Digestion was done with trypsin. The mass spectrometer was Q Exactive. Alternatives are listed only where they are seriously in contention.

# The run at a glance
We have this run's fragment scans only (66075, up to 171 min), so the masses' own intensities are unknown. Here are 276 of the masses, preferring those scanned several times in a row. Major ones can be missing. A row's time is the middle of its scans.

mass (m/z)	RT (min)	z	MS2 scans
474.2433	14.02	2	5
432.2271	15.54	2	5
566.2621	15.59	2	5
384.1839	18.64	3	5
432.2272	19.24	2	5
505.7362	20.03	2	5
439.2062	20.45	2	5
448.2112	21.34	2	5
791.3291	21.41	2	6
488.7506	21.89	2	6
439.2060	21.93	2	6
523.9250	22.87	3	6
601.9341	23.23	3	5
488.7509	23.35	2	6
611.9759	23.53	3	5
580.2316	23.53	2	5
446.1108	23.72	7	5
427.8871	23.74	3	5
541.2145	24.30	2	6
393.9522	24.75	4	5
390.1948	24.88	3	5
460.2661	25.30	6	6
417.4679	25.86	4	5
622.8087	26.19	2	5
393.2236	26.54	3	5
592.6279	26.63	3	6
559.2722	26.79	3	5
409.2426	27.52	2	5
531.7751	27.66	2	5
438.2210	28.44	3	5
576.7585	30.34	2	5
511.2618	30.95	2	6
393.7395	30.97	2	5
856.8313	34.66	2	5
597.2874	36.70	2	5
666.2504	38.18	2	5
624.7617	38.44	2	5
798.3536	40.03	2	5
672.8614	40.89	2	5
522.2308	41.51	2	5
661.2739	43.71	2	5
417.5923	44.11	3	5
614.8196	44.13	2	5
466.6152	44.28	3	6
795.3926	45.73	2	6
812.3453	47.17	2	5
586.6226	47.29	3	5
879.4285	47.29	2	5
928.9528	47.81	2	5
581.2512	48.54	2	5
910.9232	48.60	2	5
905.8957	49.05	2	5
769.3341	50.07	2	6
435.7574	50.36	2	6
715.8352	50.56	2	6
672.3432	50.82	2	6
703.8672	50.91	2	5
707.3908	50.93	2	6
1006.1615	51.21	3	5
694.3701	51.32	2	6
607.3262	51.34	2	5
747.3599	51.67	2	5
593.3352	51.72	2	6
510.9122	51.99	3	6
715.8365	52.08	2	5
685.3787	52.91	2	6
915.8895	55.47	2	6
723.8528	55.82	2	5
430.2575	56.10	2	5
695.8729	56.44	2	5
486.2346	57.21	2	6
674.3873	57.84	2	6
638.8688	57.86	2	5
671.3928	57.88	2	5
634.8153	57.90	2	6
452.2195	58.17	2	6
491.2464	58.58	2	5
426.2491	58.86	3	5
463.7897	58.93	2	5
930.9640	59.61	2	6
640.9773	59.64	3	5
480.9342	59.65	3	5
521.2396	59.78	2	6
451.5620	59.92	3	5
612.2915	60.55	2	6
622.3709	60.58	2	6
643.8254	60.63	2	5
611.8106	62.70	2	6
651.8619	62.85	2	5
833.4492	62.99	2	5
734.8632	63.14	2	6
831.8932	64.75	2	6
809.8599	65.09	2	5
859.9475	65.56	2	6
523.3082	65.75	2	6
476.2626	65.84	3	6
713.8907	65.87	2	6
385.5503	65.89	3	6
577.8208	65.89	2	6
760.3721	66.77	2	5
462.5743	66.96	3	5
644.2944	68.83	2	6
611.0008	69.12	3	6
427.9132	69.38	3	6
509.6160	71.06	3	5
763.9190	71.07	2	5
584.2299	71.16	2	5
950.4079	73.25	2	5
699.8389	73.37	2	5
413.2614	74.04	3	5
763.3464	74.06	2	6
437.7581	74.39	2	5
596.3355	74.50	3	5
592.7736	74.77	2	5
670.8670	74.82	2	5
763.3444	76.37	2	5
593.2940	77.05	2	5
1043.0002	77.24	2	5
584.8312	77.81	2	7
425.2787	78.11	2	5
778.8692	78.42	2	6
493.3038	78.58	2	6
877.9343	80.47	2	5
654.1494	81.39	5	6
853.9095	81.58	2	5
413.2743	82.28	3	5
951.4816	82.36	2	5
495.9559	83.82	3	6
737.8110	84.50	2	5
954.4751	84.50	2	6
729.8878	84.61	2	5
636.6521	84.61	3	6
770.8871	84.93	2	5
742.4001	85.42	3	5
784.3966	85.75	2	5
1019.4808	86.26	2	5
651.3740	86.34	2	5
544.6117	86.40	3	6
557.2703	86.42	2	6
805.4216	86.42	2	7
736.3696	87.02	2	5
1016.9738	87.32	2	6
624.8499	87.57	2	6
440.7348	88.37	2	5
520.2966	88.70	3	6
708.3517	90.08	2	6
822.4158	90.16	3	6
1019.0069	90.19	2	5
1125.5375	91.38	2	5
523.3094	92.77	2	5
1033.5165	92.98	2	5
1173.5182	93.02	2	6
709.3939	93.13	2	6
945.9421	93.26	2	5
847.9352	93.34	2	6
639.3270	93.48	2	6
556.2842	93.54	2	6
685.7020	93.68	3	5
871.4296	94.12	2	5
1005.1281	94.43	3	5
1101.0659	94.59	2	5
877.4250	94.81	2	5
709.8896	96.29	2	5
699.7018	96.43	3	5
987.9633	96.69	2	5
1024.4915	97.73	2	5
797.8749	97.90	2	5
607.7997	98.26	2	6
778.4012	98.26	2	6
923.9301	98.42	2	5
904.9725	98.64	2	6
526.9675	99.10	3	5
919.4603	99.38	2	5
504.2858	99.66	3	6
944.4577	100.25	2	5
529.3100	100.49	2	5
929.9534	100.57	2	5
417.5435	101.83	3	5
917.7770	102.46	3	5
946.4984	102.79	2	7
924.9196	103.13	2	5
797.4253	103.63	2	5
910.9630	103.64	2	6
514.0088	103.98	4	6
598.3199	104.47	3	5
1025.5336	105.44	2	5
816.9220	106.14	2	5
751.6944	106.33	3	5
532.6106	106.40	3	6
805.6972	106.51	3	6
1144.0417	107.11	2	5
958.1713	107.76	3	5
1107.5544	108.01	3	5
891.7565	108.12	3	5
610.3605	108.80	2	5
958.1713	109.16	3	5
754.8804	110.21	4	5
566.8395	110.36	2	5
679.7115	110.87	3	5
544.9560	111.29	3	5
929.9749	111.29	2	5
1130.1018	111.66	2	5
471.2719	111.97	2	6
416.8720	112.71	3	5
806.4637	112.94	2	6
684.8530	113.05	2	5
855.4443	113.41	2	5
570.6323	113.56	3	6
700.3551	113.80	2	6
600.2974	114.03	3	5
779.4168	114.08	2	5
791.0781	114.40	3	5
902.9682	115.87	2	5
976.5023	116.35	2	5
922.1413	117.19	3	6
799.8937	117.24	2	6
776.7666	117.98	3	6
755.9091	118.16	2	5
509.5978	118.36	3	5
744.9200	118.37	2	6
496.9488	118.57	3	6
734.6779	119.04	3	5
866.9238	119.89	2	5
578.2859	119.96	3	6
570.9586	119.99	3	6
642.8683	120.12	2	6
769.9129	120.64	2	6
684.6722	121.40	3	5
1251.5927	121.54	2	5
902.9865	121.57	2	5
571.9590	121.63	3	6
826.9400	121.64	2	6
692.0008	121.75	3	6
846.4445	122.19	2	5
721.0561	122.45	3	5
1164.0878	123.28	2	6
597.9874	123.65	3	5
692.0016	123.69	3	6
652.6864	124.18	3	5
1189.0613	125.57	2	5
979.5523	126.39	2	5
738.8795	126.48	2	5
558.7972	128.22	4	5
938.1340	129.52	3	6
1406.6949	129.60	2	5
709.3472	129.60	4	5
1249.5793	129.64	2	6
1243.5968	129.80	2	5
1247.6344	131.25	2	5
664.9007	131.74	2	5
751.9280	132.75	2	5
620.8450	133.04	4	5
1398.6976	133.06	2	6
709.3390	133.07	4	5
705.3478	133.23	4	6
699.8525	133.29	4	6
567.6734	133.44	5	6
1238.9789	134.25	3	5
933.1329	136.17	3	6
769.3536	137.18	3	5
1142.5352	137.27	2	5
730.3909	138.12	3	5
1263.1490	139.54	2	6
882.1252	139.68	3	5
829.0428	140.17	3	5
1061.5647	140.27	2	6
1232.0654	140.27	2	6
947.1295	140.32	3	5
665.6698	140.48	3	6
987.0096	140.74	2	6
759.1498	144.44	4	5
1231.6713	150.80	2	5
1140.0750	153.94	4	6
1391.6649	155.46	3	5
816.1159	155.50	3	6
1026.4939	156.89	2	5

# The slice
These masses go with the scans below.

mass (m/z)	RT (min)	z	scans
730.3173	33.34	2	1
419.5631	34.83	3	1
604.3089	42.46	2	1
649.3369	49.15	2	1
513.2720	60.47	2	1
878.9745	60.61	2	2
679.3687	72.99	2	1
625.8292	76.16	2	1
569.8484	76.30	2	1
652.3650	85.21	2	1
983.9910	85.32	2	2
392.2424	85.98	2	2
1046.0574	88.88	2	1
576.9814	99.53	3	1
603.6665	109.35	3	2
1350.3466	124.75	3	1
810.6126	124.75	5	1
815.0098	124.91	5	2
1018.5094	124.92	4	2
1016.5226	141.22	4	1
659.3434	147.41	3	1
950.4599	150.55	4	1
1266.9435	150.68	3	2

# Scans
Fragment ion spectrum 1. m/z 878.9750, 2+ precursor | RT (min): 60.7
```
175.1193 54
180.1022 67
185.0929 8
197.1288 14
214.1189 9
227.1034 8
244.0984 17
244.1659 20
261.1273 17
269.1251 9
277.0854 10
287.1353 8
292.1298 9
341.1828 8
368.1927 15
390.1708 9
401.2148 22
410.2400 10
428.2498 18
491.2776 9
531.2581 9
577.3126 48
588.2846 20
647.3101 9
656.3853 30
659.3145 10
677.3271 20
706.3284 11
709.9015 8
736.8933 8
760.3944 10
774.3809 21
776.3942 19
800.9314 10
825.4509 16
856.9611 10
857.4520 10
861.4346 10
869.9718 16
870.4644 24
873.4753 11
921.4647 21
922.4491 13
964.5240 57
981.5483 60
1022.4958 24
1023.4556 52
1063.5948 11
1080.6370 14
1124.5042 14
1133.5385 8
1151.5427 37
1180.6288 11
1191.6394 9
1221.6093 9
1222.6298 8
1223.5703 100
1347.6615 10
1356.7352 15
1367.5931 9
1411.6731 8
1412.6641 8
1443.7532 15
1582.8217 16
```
ID: VGGATYQVPVEVRPER (0.99)
Annotation:
981.5483,y(8)
964.5240,y(8)-17
175.1193,y(1)
656.3853,y(5)
870.4644,precursor-17^2
401.2148,y(3)
677.3271,b(7)
776.3942,b(8)
1582.8217,b(15)
869.9718,precursor-18^2
1356.7352,b(13)
368.1927,b(5)-18
1063.5948,y(9)-17
659.3145,b(7)-18
800.9314,y(14)^2
214.1189,b(3)
491.2776,y(8)^2
531.2581,b(6)-18
1191.6394,y(10)-17
736.8933,y(12)^2
287.1353,y(2)-17

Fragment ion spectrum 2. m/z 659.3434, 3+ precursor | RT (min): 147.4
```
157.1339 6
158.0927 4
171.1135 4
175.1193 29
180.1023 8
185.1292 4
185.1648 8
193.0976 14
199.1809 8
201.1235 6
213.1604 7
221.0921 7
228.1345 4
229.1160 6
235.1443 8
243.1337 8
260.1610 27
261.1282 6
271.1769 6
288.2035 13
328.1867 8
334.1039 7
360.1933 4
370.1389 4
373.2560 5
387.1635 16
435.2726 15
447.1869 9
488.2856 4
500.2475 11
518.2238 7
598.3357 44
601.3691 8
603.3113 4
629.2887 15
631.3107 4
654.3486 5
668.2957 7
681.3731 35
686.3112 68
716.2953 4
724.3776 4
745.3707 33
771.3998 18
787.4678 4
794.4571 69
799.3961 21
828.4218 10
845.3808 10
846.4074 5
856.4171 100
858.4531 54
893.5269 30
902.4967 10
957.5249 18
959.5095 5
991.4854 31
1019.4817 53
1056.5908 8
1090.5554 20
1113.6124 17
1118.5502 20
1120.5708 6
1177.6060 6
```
ID: RDDIEGIGYVLM[Oxidation]YFLR (0.99)
Annotation:
856.4171,b(8)
794.4571,y(6)-64
686.3112,b(6)
858.4531,y(6)
1019.4817,b(9)
598.3357,y(4)
681.3731,y(5)-64
745.3707,y(5)
991.4854,a(9)
893.5269,y(7)-64
175.1193,y(1)
799.3961,b(7)
1118.5502,b(10)
1090.5554,a(10)
957.5249,y(7)
771.3998,a(7)
1113.6124,y(9)-64
387.1635,b(3)
435.2726,y(3)
629.2887,b(5)
193.0976,internal GY-28
288.2035,y(2)
500.2475,b(4)
828.4218,a(8)
185.1648,internal VL-28
243.1337,internal IE
1056.5908,y(8)-64
221.0921,internal GY
213.1604,internal VL
668.2957,b(6)-18
261.1282,internal LM[Oxidation]
1177.6060,y(9)
271.1769,y(2)-17
360.1933,internal VLM[Oxidation]
370.1389,b(3)-17
228.1345,internal GIG
171.1135,internal GI
158.0927,y(1)-17

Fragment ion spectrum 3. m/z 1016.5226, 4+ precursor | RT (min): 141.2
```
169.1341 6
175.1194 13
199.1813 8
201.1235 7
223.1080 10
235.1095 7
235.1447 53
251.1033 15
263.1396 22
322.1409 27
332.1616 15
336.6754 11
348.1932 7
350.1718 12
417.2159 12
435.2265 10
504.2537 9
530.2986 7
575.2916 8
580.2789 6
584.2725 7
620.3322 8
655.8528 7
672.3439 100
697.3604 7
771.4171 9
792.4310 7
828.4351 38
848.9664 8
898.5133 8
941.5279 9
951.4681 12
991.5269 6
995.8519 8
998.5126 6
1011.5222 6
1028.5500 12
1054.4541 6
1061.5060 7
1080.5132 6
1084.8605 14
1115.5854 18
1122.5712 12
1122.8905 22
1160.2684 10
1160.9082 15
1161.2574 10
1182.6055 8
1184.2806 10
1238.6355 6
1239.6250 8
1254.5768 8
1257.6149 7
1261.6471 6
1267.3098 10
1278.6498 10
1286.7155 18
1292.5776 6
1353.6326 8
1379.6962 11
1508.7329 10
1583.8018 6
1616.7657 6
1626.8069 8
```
ID: YVSYALLSGDSSVLEDRC[Carbamidomethyl]LNGLK[Methyl]ETYSSLGVPASGNAR (0.20) or YVSYALLSGDSSVLEDR[Methyl]C[Carbamidomethyl]LNGLKETYSSLGVPASGNAR (0.20) or YVSYALLSGD[Methyl]SSVLEDRC[Carbamidomethyl]LNGLKETYSSLGVPASGNAR (0.20) or YVSYALLSGDSSVLED[Methyl]RC[Carbamidomethyl]LNGLKETYSSLGVPASGNAR (0.15)
These differ only in where the modification sits.
Annotation, assuming the first:
672.3439,y(7)
235.1447,a(2)
828.4351,y(9)
322.1409,internal SYA
263.1396,b(2)
1122.8905,y(32)^3
1115.5854,y(12)
251.1033,internal SY
332.1616,b(3)-18
175.1194,y(1)
350.1718,b(3)
1028.5500,y(11)
417.2159,y(4)
336.6754,y(7)^2
1379.6962,y(14)
1184.2806,y(34)^3
1278.6498,y(13)
223.1080,internal SY-28
435.2265,internal SYAL
1508.7329,y(15)
771.4171,y(8)
504.2537,y(5)
941.5279,y(10)
1182.6055,y(22)^2
575.2916,y(6)
792.4310,b(7)-18
201.1235,internal LS
697.3604,b(6)
348.1932,internal YAL
584.2725,b(5)
235.1095,internal YA
1011.5222,y(11)-17
1238.6355,y(35)^3

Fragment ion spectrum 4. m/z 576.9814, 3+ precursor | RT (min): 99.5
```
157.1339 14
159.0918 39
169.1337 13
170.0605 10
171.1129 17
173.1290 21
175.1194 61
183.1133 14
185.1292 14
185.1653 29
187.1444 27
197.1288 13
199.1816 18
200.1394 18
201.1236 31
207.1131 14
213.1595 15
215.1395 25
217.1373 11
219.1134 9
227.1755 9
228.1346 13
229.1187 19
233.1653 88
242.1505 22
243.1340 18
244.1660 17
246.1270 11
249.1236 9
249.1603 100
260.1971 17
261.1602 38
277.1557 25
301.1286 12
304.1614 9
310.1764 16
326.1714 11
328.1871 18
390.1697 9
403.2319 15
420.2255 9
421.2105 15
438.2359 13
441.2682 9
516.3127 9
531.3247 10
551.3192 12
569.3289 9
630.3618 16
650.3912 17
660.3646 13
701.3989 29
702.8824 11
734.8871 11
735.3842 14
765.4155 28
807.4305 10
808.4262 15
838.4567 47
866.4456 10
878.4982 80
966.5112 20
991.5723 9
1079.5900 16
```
ID: LFLEM[Oxidation]LQHANLVER (0.99)
Annotation:
233.1653,a(2)
175.1194,y(1)
838.4567,y(7)
261.1602,b(2)
701.3989,y(6)
966.5112,y(8)
1079.5900,y(9)
630.3618,y(5)
808.4262,y(13)^2
403.2319,y(3)
735.3842,y(12)^2 iso1
702.8824,y(12)-64^2
734.8871,y(12)^2
516.3127,y(4)
390.1697,internal LEM[Oxidation]
304.1614,y(2)

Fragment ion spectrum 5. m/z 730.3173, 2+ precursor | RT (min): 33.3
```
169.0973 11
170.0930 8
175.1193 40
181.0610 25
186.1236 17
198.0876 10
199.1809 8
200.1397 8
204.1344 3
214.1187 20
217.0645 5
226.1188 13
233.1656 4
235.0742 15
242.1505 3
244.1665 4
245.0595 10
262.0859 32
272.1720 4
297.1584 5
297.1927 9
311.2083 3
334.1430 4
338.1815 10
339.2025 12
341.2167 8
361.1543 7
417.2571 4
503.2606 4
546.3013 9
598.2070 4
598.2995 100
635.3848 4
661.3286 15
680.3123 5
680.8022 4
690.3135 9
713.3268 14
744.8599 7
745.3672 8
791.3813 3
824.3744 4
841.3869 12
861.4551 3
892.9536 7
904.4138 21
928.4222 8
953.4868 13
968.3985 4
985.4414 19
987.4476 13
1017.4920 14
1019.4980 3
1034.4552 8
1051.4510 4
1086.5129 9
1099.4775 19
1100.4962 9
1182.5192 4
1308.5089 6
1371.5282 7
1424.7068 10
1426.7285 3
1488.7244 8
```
ID: VNM[Oxidation]NGSQDPYYR (0.99)
Annotation:
598.2995,y(4)
175.1193,y(1)
214.1187,b(2)
1099.4775,y(9)
985.4414,y(8)
186.1236,a(2)
713.3268,y(5)
841.3869,y(6)
338.1815,y(2)
928.4222,y(7)
361.1543,b(3)
297.1584,b(3)-64
1182.5192,y(10)-64

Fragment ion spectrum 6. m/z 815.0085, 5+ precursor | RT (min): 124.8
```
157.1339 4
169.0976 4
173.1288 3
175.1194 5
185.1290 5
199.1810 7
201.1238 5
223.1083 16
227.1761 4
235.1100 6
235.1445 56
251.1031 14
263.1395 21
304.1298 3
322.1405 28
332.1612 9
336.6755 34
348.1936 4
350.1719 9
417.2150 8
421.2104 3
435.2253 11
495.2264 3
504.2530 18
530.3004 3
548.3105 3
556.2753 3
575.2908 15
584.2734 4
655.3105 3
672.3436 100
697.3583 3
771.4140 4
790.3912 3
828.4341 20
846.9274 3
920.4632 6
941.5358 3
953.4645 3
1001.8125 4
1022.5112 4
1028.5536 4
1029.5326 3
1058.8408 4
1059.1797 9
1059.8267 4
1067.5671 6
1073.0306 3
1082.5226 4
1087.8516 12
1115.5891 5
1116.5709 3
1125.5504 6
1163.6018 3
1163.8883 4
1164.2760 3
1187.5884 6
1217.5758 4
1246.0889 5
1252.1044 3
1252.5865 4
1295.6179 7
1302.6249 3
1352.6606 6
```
ID: YVSYALLSGDSSVLEDRC[Carbamidomethyl]LNGLKETYSSLGVPASGNAR plus a sodium ion in place of a proton (+21.982 Da), site not determined (0.40)
Annotation:
672.3436,y(7)
235.1445,a(2)
336.6755,y(7)^2
322.1405,internal SYA
263.1395,b(2)
828.4341,y(9)
504.2530,y(5)
223.1083,internal SY-28
575.2908,y(6)
251.1031,internal SY
1087.8516,y(31)^3
435.2253,internal SYAL
1059.1797,y(30)^3 iso1
350.1719,b(3)
332.1612,b(3)-18
199.1810,internal LL-28
1125.5504,y(32)^3
235.1100,internal YA
1115.5891,y(12)
185.1290,internal AL
175.1194,y(1)
201.1238,internal LS
771.4140,y(8)
157.1339,internal AL-28
169.0976,internal PA
227.1761,internal LL
1058.8408,y(30)^3
1028.5536,y(11)
348.1936,internal YAL
584.2734,b(5)
173.1288,internal LS-28
697.3583,b(6)
421.2104,internal VSYA
655.3105,y(7)-17
304.1298,internal SYA-18
495.2264,b(4)-18
556.2753,a(5)

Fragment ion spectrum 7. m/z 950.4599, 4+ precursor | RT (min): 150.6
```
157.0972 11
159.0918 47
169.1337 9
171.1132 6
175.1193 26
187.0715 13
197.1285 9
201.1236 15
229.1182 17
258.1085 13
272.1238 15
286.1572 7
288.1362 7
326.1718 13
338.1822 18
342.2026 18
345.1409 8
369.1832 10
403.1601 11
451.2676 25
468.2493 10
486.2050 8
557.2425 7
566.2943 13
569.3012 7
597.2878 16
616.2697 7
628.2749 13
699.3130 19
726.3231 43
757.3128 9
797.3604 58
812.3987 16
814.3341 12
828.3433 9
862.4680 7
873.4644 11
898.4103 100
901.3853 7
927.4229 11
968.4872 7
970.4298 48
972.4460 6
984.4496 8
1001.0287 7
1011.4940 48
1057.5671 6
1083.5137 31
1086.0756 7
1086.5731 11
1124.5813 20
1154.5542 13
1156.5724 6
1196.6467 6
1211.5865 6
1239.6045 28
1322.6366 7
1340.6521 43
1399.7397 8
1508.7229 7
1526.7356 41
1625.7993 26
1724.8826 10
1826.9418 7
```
ID: GVDPVEC[Carbamidomethyl]AAAIAGESSTATWTVVWTDLLTAC[Carbamidomethyl]DLYR (0.99)
Annotation:
898.4103,y(7)
797.3604,y(6)
970.4298,b(10)
1011.4940,y(8)
159.0918,W immonium
726.3231,y(5)
1340.6521,y(11)
1526.7356,y(12)
1083.5137,b(11)
1239.6045,y(10)
1625.7993,y(13)
175.1193,y(1)
451.2676,y(3)
1124.5813,y(9)
342.2026,internal DLL
338.1822,y(2)
229.1182,internal VE
597.2878,b(6)
272.1238,b(3)
201.1236,internal TV
326.1718,internal PVE
566.2943,y(4)
187.0715,internal GE
258.1085,internal AGE
628.2749,internal PVEC[Carbamidomethyl]AA
1154.5542,b(12)
403.1601,internal WTD
157.0972,b(2)
468.2493,b(5)
1724.8826,y(14)
169.1337,internal PV-28
197.1285,internal PV
757.3128,b(7)
486.2050,internal PVEC[Carbamidomethyl]
345.1409,internal AGES
288.1362,internal TW
1508.7229,y(12)-18
286.1572,internal VW
1322.6366,y(11)-18
557.2425,internal PVEC[Carbamidomethyl]A

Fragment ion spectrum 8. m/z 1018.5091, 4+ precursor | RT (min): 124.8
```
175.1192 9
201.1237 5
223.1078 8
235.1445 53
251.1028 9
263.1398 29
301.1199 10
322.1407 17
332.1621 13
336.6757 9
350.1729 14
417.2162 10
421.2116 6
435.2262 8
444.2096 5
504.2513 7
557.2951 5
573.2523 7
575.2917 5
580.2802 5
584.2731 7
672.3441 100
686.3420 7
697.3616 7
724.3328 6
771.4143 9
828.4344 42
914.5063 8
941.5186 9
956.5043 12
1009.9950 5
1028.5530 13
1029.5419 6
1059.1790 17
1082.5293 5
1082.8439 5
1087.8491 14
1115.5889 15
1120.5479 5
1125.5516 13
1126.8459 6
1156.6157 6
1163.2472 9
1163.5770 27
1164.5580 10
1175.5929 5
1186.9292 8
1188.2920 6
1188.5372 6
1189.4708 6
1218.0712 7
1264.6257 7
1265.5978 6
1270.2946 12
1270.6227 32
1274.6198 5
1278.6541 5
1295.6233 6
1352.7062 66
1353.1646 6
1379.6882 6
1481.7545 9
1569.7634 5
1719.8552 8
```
ID: YVSYALLSGDSSVLEDRC[Carbamidomethyl]LNGLKETYSSLGVPASGNAR with a sodium ion in place of a proton (+21.982 Da) (unlocalised) (0.90)
Annotation:
672.3441,y(7)
235.1445,a(2)
828.4344,y(9)
1270.6227,y(36)^3 iso1
263.1398,b(2)
1163.5770,y(33)^3 iso1
322.1407,internal SYA
1115.5889,y(12)
350.1729,b(3)
1087.8491,y(31)^3
1125.5516,y(32)^3
1028.5530,y(11)
332.1621,b(3)-18
1270.2946,y(36)^3
417.2162,y(4)
336.6757,y(7)^2
1163.2472,y(33)^3
771.4143,y(8)
1481.7545,y(28)-18^2
251.1028,internal SY
941.5186,y(10)
175.1192,y(1)
1186.9292,y(34)^3
435.2262,internal SYAL
223.1078,internal SY-28
1218.0712,b(22)^2
584.2731,b(5)
504.2513,y(5)
697.3616,b(6)
421.2116,internal VSYA
1379.6882,y(14)
1278.6541,y(13)
201.1237,internal LS
1175.5929,y(22)^2
575.2917,y(6)

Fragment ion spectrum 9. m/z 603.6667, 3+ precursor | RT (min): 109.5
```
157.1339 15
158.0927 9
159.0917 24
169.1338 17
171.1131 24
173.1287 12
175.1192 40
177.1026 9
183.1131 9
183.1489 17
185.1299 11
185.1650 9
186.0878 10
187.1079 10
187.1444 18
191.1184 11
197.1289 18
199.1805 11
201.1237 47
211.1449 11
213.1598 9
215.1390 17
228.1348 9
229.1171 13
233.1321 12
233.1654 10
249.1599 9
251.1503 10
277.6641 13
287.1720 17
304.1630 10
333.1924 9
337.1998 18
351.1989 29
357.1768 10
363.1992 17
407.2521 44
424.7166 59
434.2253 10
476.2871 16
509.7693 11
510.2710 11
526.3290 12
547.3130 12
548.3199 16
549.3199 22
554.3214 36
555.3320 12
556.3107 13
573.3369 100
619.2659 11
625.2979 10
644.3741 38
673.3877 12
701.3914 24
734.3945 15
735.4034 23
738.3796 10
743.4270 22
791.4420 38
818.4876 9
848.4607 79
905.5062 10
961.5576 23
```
ID: RLHFFM[Oxidation]IGFAPLTSR (0.99)
Annotation:
573.3369,y(5)
848.4607,y(8)
424.7166,b(6)^2
407.2521,b(3)
175.1192,y(1)
644.3741,y(6)
791.4420,y(7)
554.3214,b(4)
351.1989,b(5)^2
171.1131,internal IG
701.3914,b(5)
961.5576,y(9)
187.1444,internal LT-28
197.1289,internal LT-18
215.1390,internal LT
363.1992,y(3)
183.1489,internal PL-28
287.1720,y(5)^2
476.2871,y(4)
277.6641,b(4)^2
556.3107,y(5)-17
526.3290,a(4)
555.3320,y(5)-18
211.1449,internal PL
510.2710,b(8)^2 iso1
509.7693,b(8)^2
251.1503,internal LH
158.0927,y(1)-17

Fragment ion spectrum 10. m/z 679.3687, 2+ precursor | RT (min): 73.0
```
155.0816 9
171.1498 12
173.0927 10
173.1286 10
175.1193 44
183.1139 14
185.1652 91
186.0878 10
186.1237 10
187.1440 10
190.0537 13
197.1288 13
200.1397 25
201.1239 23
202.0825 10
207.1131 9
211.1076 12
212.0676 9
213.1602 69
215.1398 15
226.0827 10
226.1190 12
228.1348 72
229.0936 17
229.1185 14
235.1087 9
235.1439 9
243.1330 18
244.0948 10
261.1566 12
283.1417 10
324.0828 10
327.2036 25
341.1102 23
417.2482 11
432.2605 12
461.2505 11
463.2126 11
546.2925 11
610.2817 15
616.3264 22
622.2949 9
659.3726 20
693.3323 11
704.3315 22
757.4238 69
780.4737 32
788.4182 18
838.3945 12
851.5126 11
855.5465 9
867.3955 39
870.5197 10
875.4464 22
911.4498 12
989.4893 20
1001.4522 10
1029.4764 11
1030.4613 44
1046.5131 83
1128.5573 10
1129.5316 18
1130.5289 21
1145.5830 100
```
ID: IVVGNSELEIER (0.99)
Annotation:
1145.5830,y(10)
185.1652,a(2)
1046.5131,y(9)
213.1602,b(2)
175.1193,y(1)
875.4464,y(7)
989.4893,y(8)
659.3726,y(5)
788.4182,y(6)
546.2925,y(4)
417.2482,y(3)
1029.4764,y(9)-17
1128.5573,y(10)-17
Apparently also in the isolation window: INVYYNEATGGR (2+), giving b(2) 228.1348, b(3) 327.2036, y(5) 461.2505, y(7) 704.3315, y(8) 867.3955, y(9) 1030.4613, y(10) 1129.5316

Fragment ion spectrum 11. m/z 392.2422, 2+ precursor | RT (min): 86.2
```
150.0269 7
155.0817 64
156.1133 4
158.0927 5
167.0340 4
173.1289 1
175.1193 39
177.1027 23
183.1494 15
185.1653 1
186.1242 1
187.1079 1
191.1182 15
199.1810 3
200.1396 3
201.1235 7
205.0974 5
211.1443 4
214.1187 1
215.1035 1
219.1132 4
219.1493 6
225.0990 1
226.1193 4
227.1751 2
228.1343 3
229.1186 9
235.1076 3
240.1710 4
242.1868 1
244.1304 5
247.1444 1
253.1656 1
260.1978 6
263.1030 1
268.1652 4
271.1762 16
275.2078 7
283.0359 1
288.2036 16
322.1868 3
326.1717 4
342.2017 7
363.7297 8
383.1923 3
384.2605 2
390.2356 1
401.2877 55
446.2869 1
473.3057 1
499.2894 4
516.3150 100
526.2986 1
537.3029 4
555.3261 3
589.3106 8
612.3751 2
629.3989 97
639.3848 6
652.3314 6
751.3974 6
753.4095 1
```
ID: GPLDILR (0.99)
Annotation:
516.3150,y(4)
629.3989,y(5)
155.0817,b(2)
401.2877,y(3)
175.1193,y(1)
288.2036,y(2)
271.1762,y(2)-17
183.1494,internal PL-28
229.1186,internal LD
363.7297,y(6)^2
201.1235,internal LD-28
342.2017,internal LDI
158.0927,y(1)-17
268.1652,b(3)
499.2894,y(4)-17
240.1710,a(3)
211.1443,internal PL
326.1717,internal PLD
199.1810,internal IL-28
383.1923,b(4)
384.2605,y(3)-17
612.3751,y(5)-17
227.1751,internal IL

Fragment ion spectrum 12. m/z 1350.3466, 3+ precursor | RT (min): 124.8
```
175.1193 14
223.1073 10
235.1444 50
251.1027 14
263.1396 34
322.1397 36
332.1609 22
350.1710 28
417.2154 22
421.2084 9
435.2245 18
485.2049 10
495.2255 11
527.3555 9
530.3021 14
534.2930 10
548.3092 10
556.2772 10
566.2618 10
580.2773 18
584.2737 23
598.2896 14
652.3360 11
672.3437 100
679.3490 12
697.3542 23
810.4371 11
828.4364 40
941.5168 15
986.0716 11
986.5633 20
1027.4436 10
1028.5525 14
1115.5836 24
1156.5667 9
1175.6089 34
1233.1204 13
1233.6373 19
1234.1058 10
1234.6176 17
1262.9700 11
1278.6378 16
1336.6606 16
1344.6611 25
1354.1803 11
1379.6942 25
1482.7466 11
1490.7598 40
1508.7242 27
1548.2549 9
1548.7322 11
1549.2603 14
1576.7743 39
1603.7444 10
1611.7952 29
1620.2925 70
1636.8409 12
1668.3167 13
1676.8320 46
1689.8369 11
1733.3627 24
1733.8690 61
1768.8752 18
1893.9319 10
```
Against scan 8, the neutral mass is about 21.99 Da lighter. Recurring here: scan 8's y(7), y(9), y(10), y(11), y(12), y(13), y(14) and y(22)^2.
ID: YVSYALLSGDSSVLEDRC[Carbamidomethyl]LNGLKETYSSLGVPASGNAR (0.99)
Annotation:
672.3437,y(7)
1620.2925,y(31)^2
1733.8690,y(33)^2 iso1
235.1444,a(2)
1676.8320,y(32)^2
828.4364,y(9)
1490.7598,y(28)^2
1576.7743,y(30)^2
322.1397,internal SYA
1175.6089,y(22)^2
263.1396,b(2)
1611.7952,y(31)-17^2
350.1710,b(3)
1508.7242,y(15)
1379.6942,y(14)
1344.6611,precursor-17^3
1733.3627,y(33)^2
1115.5836,y(12)
697.3542,b(6)
584.2737,b(5)
417.2154,y(4)
332.1609,b(3)-18
435.2245,internal SYAL
1768.8752,y(34)^2
1278.6378,y(13)
941.5168,y(10)
175.1193,y(1)
251.1027,internal SY
1028.5525,y(11)
1233.1204,y(23)^2
1668.3167,y(32)-17^2
679.3490,b(6)-18
1636.8409,y(16)
495.2255,b(4)-18
810.4371,b(7)
1354.1803,y(25)^2
223.1073,internal SY-28
566.2618,b(5)-18
1893.9319,y(36)^2
556.2772,a(5)
1548.2549,y(29)^2
1156.5667,b(11)
421.2084,internal VSYA

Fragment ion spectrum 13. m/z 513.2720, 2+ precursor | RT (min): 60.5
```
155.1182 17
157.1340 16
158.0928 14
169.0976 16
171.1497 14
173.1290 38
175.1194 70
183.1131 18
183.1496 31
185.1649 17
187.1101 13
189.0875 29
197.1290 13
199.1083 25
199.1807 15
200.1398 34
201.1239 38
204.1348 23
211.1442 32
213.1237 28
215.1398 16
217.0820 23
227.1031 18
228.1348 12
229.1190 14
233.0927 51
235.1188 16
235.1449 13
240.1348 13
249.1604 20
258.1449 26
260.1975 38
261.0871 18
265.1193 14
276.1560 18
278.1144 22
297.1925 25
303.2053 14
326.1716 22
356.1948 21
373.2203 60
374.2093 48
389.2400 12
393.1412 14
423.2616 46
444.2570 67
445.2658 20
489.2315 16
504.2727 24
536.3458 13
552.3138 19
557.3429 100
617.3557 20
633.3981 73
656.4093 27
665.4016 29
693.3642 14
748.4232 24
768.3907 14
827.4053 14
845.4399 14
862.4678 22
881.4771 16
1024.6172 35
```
ID: YNDPLYIK (0.99)
Annotation:
633.3981,y(5)
423.2616,y(3)
260.1975,y(2)
748.4232,y(6)
278.1144,b(2)
862.4678,y(7)
261.0871,b(2)-17
393.1412,b(3)
845.4399,y(7)-17
536.3458,y(4)

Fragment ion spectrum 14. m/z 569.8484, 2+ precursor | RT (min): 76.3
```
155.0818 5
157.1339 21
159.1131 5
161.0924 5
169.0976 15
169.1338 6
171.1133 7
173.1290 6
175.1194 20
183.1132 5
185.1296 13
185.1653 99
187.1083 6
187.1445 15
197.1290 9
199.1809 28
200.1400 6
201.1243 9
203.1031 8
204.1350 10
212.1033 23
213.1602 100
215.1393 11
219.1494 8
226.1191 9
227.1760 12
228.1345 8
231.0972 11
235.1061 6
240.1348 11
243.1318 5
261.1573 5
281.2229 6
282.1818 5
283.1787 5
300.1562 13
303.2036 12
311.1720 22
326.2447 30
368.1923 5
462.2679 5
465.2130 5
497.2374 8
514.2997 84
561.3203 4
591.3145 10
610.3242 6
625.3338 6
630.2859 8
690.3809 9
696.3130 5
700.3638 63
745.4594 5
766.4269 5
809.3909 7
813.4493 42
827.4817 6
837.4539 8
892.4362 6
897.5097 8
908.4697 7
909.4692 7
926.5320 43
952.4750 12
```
ID: VLLGIELEPR (0.45)
Annotation:
213.1602,b(2)
185.1653,a(2)
514.2997,y(4)
926.5320,y(8)
813.4493,y(7)
326.2447,b(3)
199.1809,internal LL-28
175.1194,y(1)
300.1562,internal GIE
227.1760,internal LL
171.1133,internal LG
625.3338,y(5)-18

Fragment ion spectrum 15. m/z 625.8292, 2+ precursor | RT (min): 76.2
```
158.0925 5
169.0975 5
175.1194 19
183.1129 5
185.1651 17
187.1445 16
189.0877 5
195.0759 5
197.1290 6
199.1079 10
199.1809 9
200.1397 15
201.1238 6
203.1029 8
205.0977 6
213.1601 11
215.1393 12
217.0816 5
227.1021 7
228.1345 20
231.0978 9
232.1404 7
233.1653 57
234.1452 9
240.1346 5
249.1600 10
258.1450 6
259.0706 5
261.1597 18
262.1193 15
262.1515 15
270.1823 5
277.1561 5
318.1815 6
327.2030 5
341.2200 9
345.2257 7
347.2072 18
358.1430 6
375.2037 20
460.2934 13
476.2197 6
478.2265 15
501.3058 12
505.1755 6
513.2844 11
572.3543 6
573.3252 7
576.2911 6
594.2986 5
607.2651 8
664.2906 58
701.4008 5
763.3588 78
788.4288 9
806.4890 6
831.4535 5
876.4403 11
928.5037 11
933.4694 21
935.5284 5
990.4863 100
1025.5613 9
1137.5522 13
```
ID: LFGGIVGESESR (0.99)
Annotation:
990.4863,y(10)
763.3588,y(7)
664.2906,y(6)
233.1653,a(2)
933.4694,y(9)
375.2037,b(4)
228.1345,internal GGI
175.1194,y(1)
347.2072,a(4)
261.1597,b(2)
185.1651,internal IV-28
478.2265,y(4)
262.1193,internal FGG
262.1515,y(2)
1137.5522,y(11)
213.1601,internal IV
876.4403,y(8)
607.2651,y(5)
318.1815,b(3)
205.0977,internal FG
158.0925,y(1)-17
327.2030,internal GGIV
217.0816,internal ES
189.0877,internal ES-28
270.1823,internal GIV

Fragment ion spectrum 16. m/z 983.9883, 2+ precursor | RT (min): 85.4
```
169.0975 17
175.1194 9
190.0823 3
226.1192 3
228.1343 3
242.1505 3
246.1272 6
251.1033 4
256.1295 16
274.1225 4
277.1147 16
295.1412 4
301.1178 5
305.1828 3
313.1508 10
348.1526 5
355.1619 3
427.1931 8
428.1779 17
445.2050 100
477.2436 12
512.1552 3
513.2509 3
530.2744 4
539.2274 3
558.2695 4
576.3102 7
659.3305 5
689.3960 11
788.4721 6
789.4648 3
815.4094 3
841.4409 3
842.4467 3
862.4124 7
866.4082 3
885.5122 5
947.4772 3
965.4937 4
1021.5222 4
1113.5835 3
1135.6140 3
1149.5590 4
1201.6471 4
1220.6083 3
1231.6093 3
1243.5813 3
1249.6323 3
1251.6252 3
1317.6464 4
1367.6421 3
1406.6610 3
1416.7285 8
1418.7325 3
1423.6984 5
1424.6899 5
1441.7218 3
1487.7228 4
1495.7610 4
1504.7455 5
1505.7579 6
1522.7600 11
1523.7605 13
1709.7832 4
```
ID: C[Carbamidomethyl]LNGLKETYSSLGVPASGN (0.85)
Annotation:
445.2050,y(5)
169.0975,internal PA
428.1779,y(5)-17
277.1147,y(3)
256.1295,internal PAS
1523.7605,b(14) iso1
1522.7600,b(14)
313.1508,internal PASG
427.1931,y(5)-18
246.1272,a(2)
1505.7579,b(14)-18 iso1
348.1526,y(4)
1424.6899,b(13) iso1
1504.7455,b(14)-18
1423.6984,b(13)
251.1033,internal YS
274.1225,b(2)
558.2695,b(5)
530.2744,a(5)
228.1343,internal LN
815.4094,b(7)
1406.6610,b(13)-17
190.0823,y(2)

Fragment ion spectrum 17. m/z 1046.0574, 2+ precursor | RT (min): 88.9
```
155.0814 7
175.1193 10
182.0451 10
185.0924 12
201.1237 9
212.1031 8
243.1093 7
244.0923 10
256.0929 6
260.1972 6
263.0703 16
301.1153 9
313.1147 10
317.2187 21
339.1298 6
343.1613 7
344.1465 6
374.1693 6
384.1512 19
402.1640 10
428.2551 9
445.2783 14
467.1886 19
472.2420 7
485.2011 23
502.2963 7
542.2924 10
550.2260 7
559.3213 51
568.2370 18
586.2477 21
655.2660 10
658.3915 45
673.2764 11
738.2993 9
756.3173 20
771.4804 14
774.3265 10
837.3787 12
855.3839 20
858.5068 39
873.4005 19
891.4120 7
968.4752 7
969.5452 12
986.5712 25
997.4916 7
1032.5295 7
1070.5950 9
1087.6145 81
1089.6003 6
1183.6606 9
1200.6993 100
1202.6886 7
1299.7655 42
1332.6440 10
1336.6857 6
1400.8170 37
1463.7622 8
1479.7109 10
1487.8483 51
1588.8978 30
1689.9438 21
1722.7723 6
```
ID: AGDGTTTSTVLTQSIVNQGIK (0.99)
Annotation:
1200.6993,y(11)
1087.6145,y(10)
559.3213,y(5)
1487.8483,y(14)
658.3915,y(6)
1299.7655,y(12)
858.5068,y(8)
1400.8170,y(13)
1588.8978,y(15)
986.5712,y(9)
485.2011,b(6)-18
317.2187,y(3)
586.2477,b(7)-18
1689.9438,y(16)
384.1512,b(5)-18
873.4005,b(10)-18
445.2783,y(4)
771.4804,y(7)
969.5452,y(9)-17
673.2764,b(8)-18
402.1640,b(5)
774.3265,b(9)-18
542.2924,y(5)-17
244.0923,b(3)
201.1237,internal TV
301.1153,b(4)
1070.5950,y(10)-17
428.2551,y(4)-17
891.4120,b(10)
243.1093,internal NQ
374.1693,a(5)
260.1972,y(2)

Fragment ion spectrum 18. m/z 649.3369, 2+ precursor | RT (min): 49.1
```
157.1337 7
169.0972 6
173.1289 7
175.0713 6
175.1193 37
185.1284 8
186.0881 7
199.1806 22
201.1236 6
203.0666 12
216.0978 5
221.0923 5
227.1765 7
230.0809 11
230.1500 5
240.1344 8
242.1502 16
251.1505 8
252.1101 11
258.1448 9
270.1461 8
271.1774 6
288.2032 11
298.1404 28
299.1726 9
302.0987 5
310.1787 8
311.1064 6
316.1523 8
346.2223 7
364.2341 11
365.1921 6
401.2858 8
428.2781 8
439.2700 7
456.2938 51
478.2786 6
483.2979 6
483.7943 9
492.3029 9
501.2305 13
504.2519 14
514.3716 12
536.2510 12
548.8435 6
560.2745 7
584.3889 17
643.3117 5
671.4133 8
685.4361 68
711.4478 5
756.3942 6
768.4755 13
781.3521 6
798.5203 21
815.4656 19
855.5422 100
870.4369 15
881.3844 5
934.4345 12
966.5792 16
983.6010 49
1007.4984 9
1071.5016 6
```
ID: LLHNIM[Oxidation]YSYK (0.90)
Annotation:
199.1806,a(2)
870.4369,y(7)-64
504.2519,y(8)-64^2
934.4345,y(7)
536.2510,y(8)^2
364.2341,b(3)
1007.4984,y(8)-64
310.1787,y(2)
560.2745,y(4)
227.1765,b(2)
346.2223,b(3)-18
478.2786,b(4)
1071.5016,y(8)
756.3942,y(6)-64
643.3117,y(5)-64
Apparently also in the isolation window: DSIQGITKPAIR (2+), giving y(1) 175.1193, b(2) 203.0666, y(2) 288.2032, b(3) 316.1523, y(4) 456.2938, b(5) 501.2305, y(5) 584.3889, y(6) 685.4361, y(7) 798.5203, y(8) 855.5422, y(9) 983.6010

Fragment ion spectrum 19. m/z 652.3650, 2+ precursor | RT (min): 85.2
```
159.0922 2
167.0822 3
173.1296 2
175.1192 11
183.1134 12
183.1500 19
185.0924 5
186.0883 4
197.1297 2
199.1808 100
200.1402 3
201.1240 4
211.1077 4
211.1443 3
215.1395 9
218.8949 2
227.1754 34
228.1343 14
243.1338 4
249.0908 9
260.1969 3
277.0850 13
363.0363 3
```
ID: no confident match

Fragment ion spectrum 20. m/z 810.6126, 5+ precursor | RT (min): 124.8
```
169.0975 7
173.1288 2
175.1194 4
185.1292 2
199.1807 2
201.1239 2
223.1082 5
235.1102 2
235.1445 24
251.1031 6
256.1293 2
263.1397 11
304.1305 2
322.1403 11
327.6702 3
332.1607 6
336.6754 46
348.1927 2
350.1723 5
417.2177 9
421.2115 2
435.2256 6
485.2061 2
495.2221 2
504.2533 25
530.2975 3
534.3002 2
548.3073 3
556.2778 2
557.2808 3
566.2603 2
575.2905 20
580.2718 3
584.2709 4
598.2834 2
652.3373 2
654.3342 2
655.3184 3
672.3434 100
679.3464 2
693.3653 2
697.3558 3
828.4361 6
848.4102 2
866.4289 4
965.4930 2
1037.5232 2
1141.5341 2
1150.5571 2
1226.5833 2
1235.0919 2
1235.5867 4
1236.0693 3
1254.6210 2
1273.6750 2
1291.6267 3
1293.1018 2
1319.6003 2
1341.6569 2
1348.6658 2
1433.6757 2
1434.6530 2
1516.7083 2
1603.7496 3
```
The same neutral mass as scan 12, at another charge and at about the same time. The peaks in common include scan 12's b(2), b(3), b(5), b(6), y(1), y(4), y(7) and y(9).
ID: YVSYALLSGDSSVLEDRC[Carbamidomethyl]LNGLKETYSSLGVPASGNAR (0.90)
Annotation:
672.3434,y(7)
336.6754,y(7)^2
504.2533,y(5)
235.1445,a(2)
575.2905,y(6)
263.1397,b(2)
322.1403,internal SYA
417.2177,y(4)
169.0975,internal PA
828.4361,y(9)
251.1031,internal SY
435.2256,internal SYAL
332.1607,b(3)-18
350.1723,b(3)
223.1082,internal SY-28
175.1194,y(1)
584.2709,b(5)
655.3184,y(7)-17
697.3558,b(6)
557.2808,y(6)-18
327.6702,y(7)-18^2
654.3342,y(7)-18
495.2221,b(4)-18
679.3464,b(6)-18
235.1102,internal YA
1150.5571,b(21)^2
201.1239,internal LS
566.2603,b(5)-18
421.2115,internal VSYA
173.1288,internal LS-28
256.1293,internal PAS
185.1292,internal AL
348.1927,internal YAL
556.2778,a(5)
304.1305,internal SYA-18
1141.5341,b(21)-18^2

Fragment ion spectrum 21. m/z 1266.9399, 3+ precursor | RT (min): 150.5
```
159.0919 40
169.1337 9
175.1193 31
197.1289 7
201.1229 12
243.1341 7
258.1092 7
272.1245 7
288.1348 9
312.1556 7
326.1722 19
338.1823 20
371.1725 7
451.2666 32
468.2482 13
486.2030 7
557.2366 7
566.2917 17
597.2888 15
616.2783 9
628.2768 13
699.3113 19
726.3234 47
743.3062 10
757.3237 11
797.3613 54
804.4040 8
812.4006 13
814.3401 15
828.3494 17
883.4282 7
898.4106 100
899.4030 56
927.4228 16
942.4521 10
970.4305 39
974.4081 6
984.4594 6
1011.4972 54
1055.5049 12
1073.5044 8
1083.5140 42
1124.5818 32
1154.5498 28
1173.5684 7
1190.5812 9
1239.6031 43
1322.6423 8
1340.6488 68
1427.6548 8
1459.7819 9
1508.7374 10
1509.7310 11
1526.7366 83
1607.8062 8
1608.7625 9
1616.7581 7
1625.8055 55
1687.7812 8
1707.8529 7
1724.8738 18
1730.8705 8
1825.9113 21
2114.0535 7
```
The same neutral mass as scan 7, at another charge and at about the same time. Shared peaks include that scan's y(7), y(8), y(9), y(10), y(11), y(12), y(13) and y(14).
ID: GVDPVEC[Carbamidomethyl]AAAIAGESSTATWTVVWTDLLTAC[Carbamidomethyl]DLYR (0.99)
Annotation:
898.4106,y(7)
1526.7366,y(12)
1340.6488,y(11)
899.4030,b(9)
1625.8055,y(13)
797.3613,y(6)
1011.4972,y(8)
726.3234,y(5)
1239.6031,y(10)
1083.5140,b(11)
159.0919,W immonium
970.4305,b(10)
451.2666,y(3)
1124.5818,y(9)
175.1193,y(1)
1154.5498,b(12)
1825.9113,y(15)
338.1823,y(2)
326.1722,internal PVE
1724.8738,y(14)
566.2917,y(4)
828.3494,b(8)
597.2888,b(6)
628.2768,internal PVEC[Carbamidomethyl]AA
468.2482,b(5)
201.1229,internal TV
1509.7310,y(12)-18 iso1
757.3237,b(7)
1508.7374,y(12)-18
1608.7625,y(13)-17
169.1337,internal PV-28
288.1348,internal TW
1607.8062,y(13)-18
1322.6423,y(11)-18
804.4040,y(13)-18^2
1427.6548,b(15)
197.1289,internal PV
557.2366,internal PVEC[Carbamidomethyl]A
312.1556,internal VDP
486.2030,internal PVEC[Carbamidomethyl]
272.1245,b(3)
1707.8529,y(14)-17
258.1092,internal AGE

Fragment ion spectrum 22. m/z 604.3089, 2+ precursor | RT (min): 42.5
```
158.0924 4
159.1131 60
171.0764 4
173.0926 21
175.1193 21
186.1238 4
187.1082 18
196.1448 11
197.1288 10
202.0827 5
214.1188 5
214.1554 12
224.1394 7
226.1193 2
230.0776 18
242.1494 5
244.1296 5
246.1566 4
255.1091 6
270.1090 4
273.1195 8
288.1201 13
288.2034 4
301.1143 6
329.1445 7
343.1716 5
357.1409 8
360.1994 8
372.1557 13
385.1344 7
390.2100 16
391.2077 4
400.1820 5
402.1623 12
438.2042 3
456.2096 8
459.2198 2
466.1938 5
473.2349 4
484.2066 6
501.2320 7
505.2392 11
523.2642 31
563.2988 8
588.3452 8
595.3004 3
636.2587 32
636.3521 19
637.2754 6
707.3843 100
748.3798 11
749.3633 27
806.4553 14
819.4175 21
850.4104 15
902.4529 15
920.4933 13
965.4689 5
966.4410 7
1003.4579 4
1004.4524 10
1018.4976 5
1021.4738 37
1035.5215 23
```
ID: EAQATALYANR (0.90)
Annotation:
707.3843,y(6)
523.2642,y(4)
175.1193,y(1)
173.0926,a(2)
636.3521,y(5)
360.1994,y(3)
501.2320,b(5)
329.1445,b(3)
484.2066,b(5)-17
400.1820,b(4)
343.1716,y(3)-17
244.1296,internal ATA
473.2349,a(5)
158.0924,y(1)-17
595.3004,precursor-18^2
226.1193,internal ATA-18

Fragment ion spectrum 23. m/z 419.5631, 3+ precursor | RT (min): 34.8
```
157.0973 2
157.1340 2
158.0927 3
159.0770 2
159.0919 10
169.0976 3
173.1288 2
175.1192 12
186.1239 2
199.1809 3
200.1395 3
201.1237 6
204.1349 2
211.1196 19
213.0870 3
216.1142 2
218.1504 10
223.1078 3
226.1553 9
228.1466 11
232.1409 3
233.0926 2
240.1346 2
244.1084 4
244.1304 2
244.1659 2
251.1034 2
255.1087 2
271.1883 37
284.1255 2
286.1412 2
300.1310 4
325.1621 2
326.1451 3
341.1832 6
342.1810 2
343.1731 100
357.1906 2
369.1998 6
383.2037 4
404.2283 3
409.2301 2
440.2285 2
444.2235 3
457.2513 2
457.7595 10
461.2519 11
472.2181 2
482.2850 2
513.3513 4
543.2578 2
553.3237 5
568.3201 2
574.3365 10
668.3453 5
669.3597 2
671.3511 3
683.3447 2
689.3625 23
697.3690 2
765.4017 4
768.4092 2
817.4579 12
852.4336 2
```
ID: ARDPKDIGWAK (0.99)
Annotation:
343.1731,b(3)
689.3625,y(6)
211.1196,b(2)-17
817.4579,y(7)
461.2519,y(4)
228.1466,b(2)
159.0919,W immonium
574.3365,y(5)
218.1504,y(2)
457.7595,y(8)^2
226.1553,internal PK
201.1237,y(2)-17
341.1832,internal DPK
244.1084,internal GW
404.2283,y(3)
213.0870,internal DP
326.1451,b(3)-17
200.1395,y(2)-18
444.2235,y(4)-17
671.3511,y(6)-18
472.2181,internal DIGW
325.1621,b(3)-18
286.1412,internal DIG
683.3447,b(6)
357.1906,internal IGW
342.1810,b(6)^2
568.3201,b(5)
216.1142,internal GW-28
409.2301,y(7)^2
440.2285,b(4)
697.3690,internal PKDIGW
244.1304,internal KD

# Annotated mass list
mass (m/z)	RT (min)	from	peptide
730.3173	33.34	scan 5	VNM[Oxidation]NGSQDPYYR
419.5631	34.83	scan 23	ARDPKDIGWAK
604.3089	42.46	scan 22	EAQATALYANR
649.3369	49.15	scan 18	LLHNIM[Oxidation]YSYK
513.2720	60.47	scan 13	YNDPLYIK
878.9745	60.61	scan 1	VGGATYQVPVEVRPER
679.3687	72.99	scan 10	IVVGNSELEIER
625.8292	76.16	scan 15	LFGGIVGESESR
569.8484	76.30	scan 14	VLLGIELEPR (only a guess)
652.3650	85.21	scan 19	unassigned
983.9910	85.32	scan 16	C[Carbamidomethyl]LNGLKETYSSLGVPASGN
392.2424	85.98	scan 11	GPLDILR
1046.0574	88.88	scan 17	AGDGTTTSTVLTQSIVNQGIK
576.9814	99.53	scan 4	LFLEM[Oxidation]LQHANLVER
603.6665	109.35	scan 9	RLHFFM[Oxidation]IGFAPLTSR
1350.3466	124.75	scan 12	YVSYALLSGDSSVLEDRC[Carbamidomethyl]LNGLKETYSSLGVPASGNAR
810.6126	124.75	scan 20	YVSYALLSGDSSVLEDRC[Carbamidomethyl]LNGLKETYSSLGVPASGNAR
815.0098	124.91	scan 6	YVSYALLSGDSSVLEDRC[Carbamidomethyl]LNGLKETYSSLGVPASGNAR with a sodium ion in place of a proton (+21.982 Da); the site is not settled (only a guess)
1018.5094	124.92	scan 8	YVSYALLSGDSSVLEDRC[Carbamidomethyl]LNGLKETYSSLGVPASGNAR and a sodium ion in place of a proton (+21.982 Da), position not fixed by the fragments
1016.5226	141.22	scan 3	YVSYALLSGDSSVLEDRC[Carbamidomethyl]LNGLK[Methyl]ETYSSLGVPASGNAR (only a guess)
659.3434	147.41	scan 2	RDDIEGIGYVLM[Oxidation]YFLR
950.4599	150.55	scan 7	GVDPVEC[Carbamidomethyl]AAAIAGESSTATWTVVWTDLLTAC[Carbamidomethyl]DLYR
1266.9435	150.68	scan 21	GVDPVEC[Carbamidomethyl]AAAIAGESSTATWTVVWTDLLTAC[Carbamidomethyl]DLYR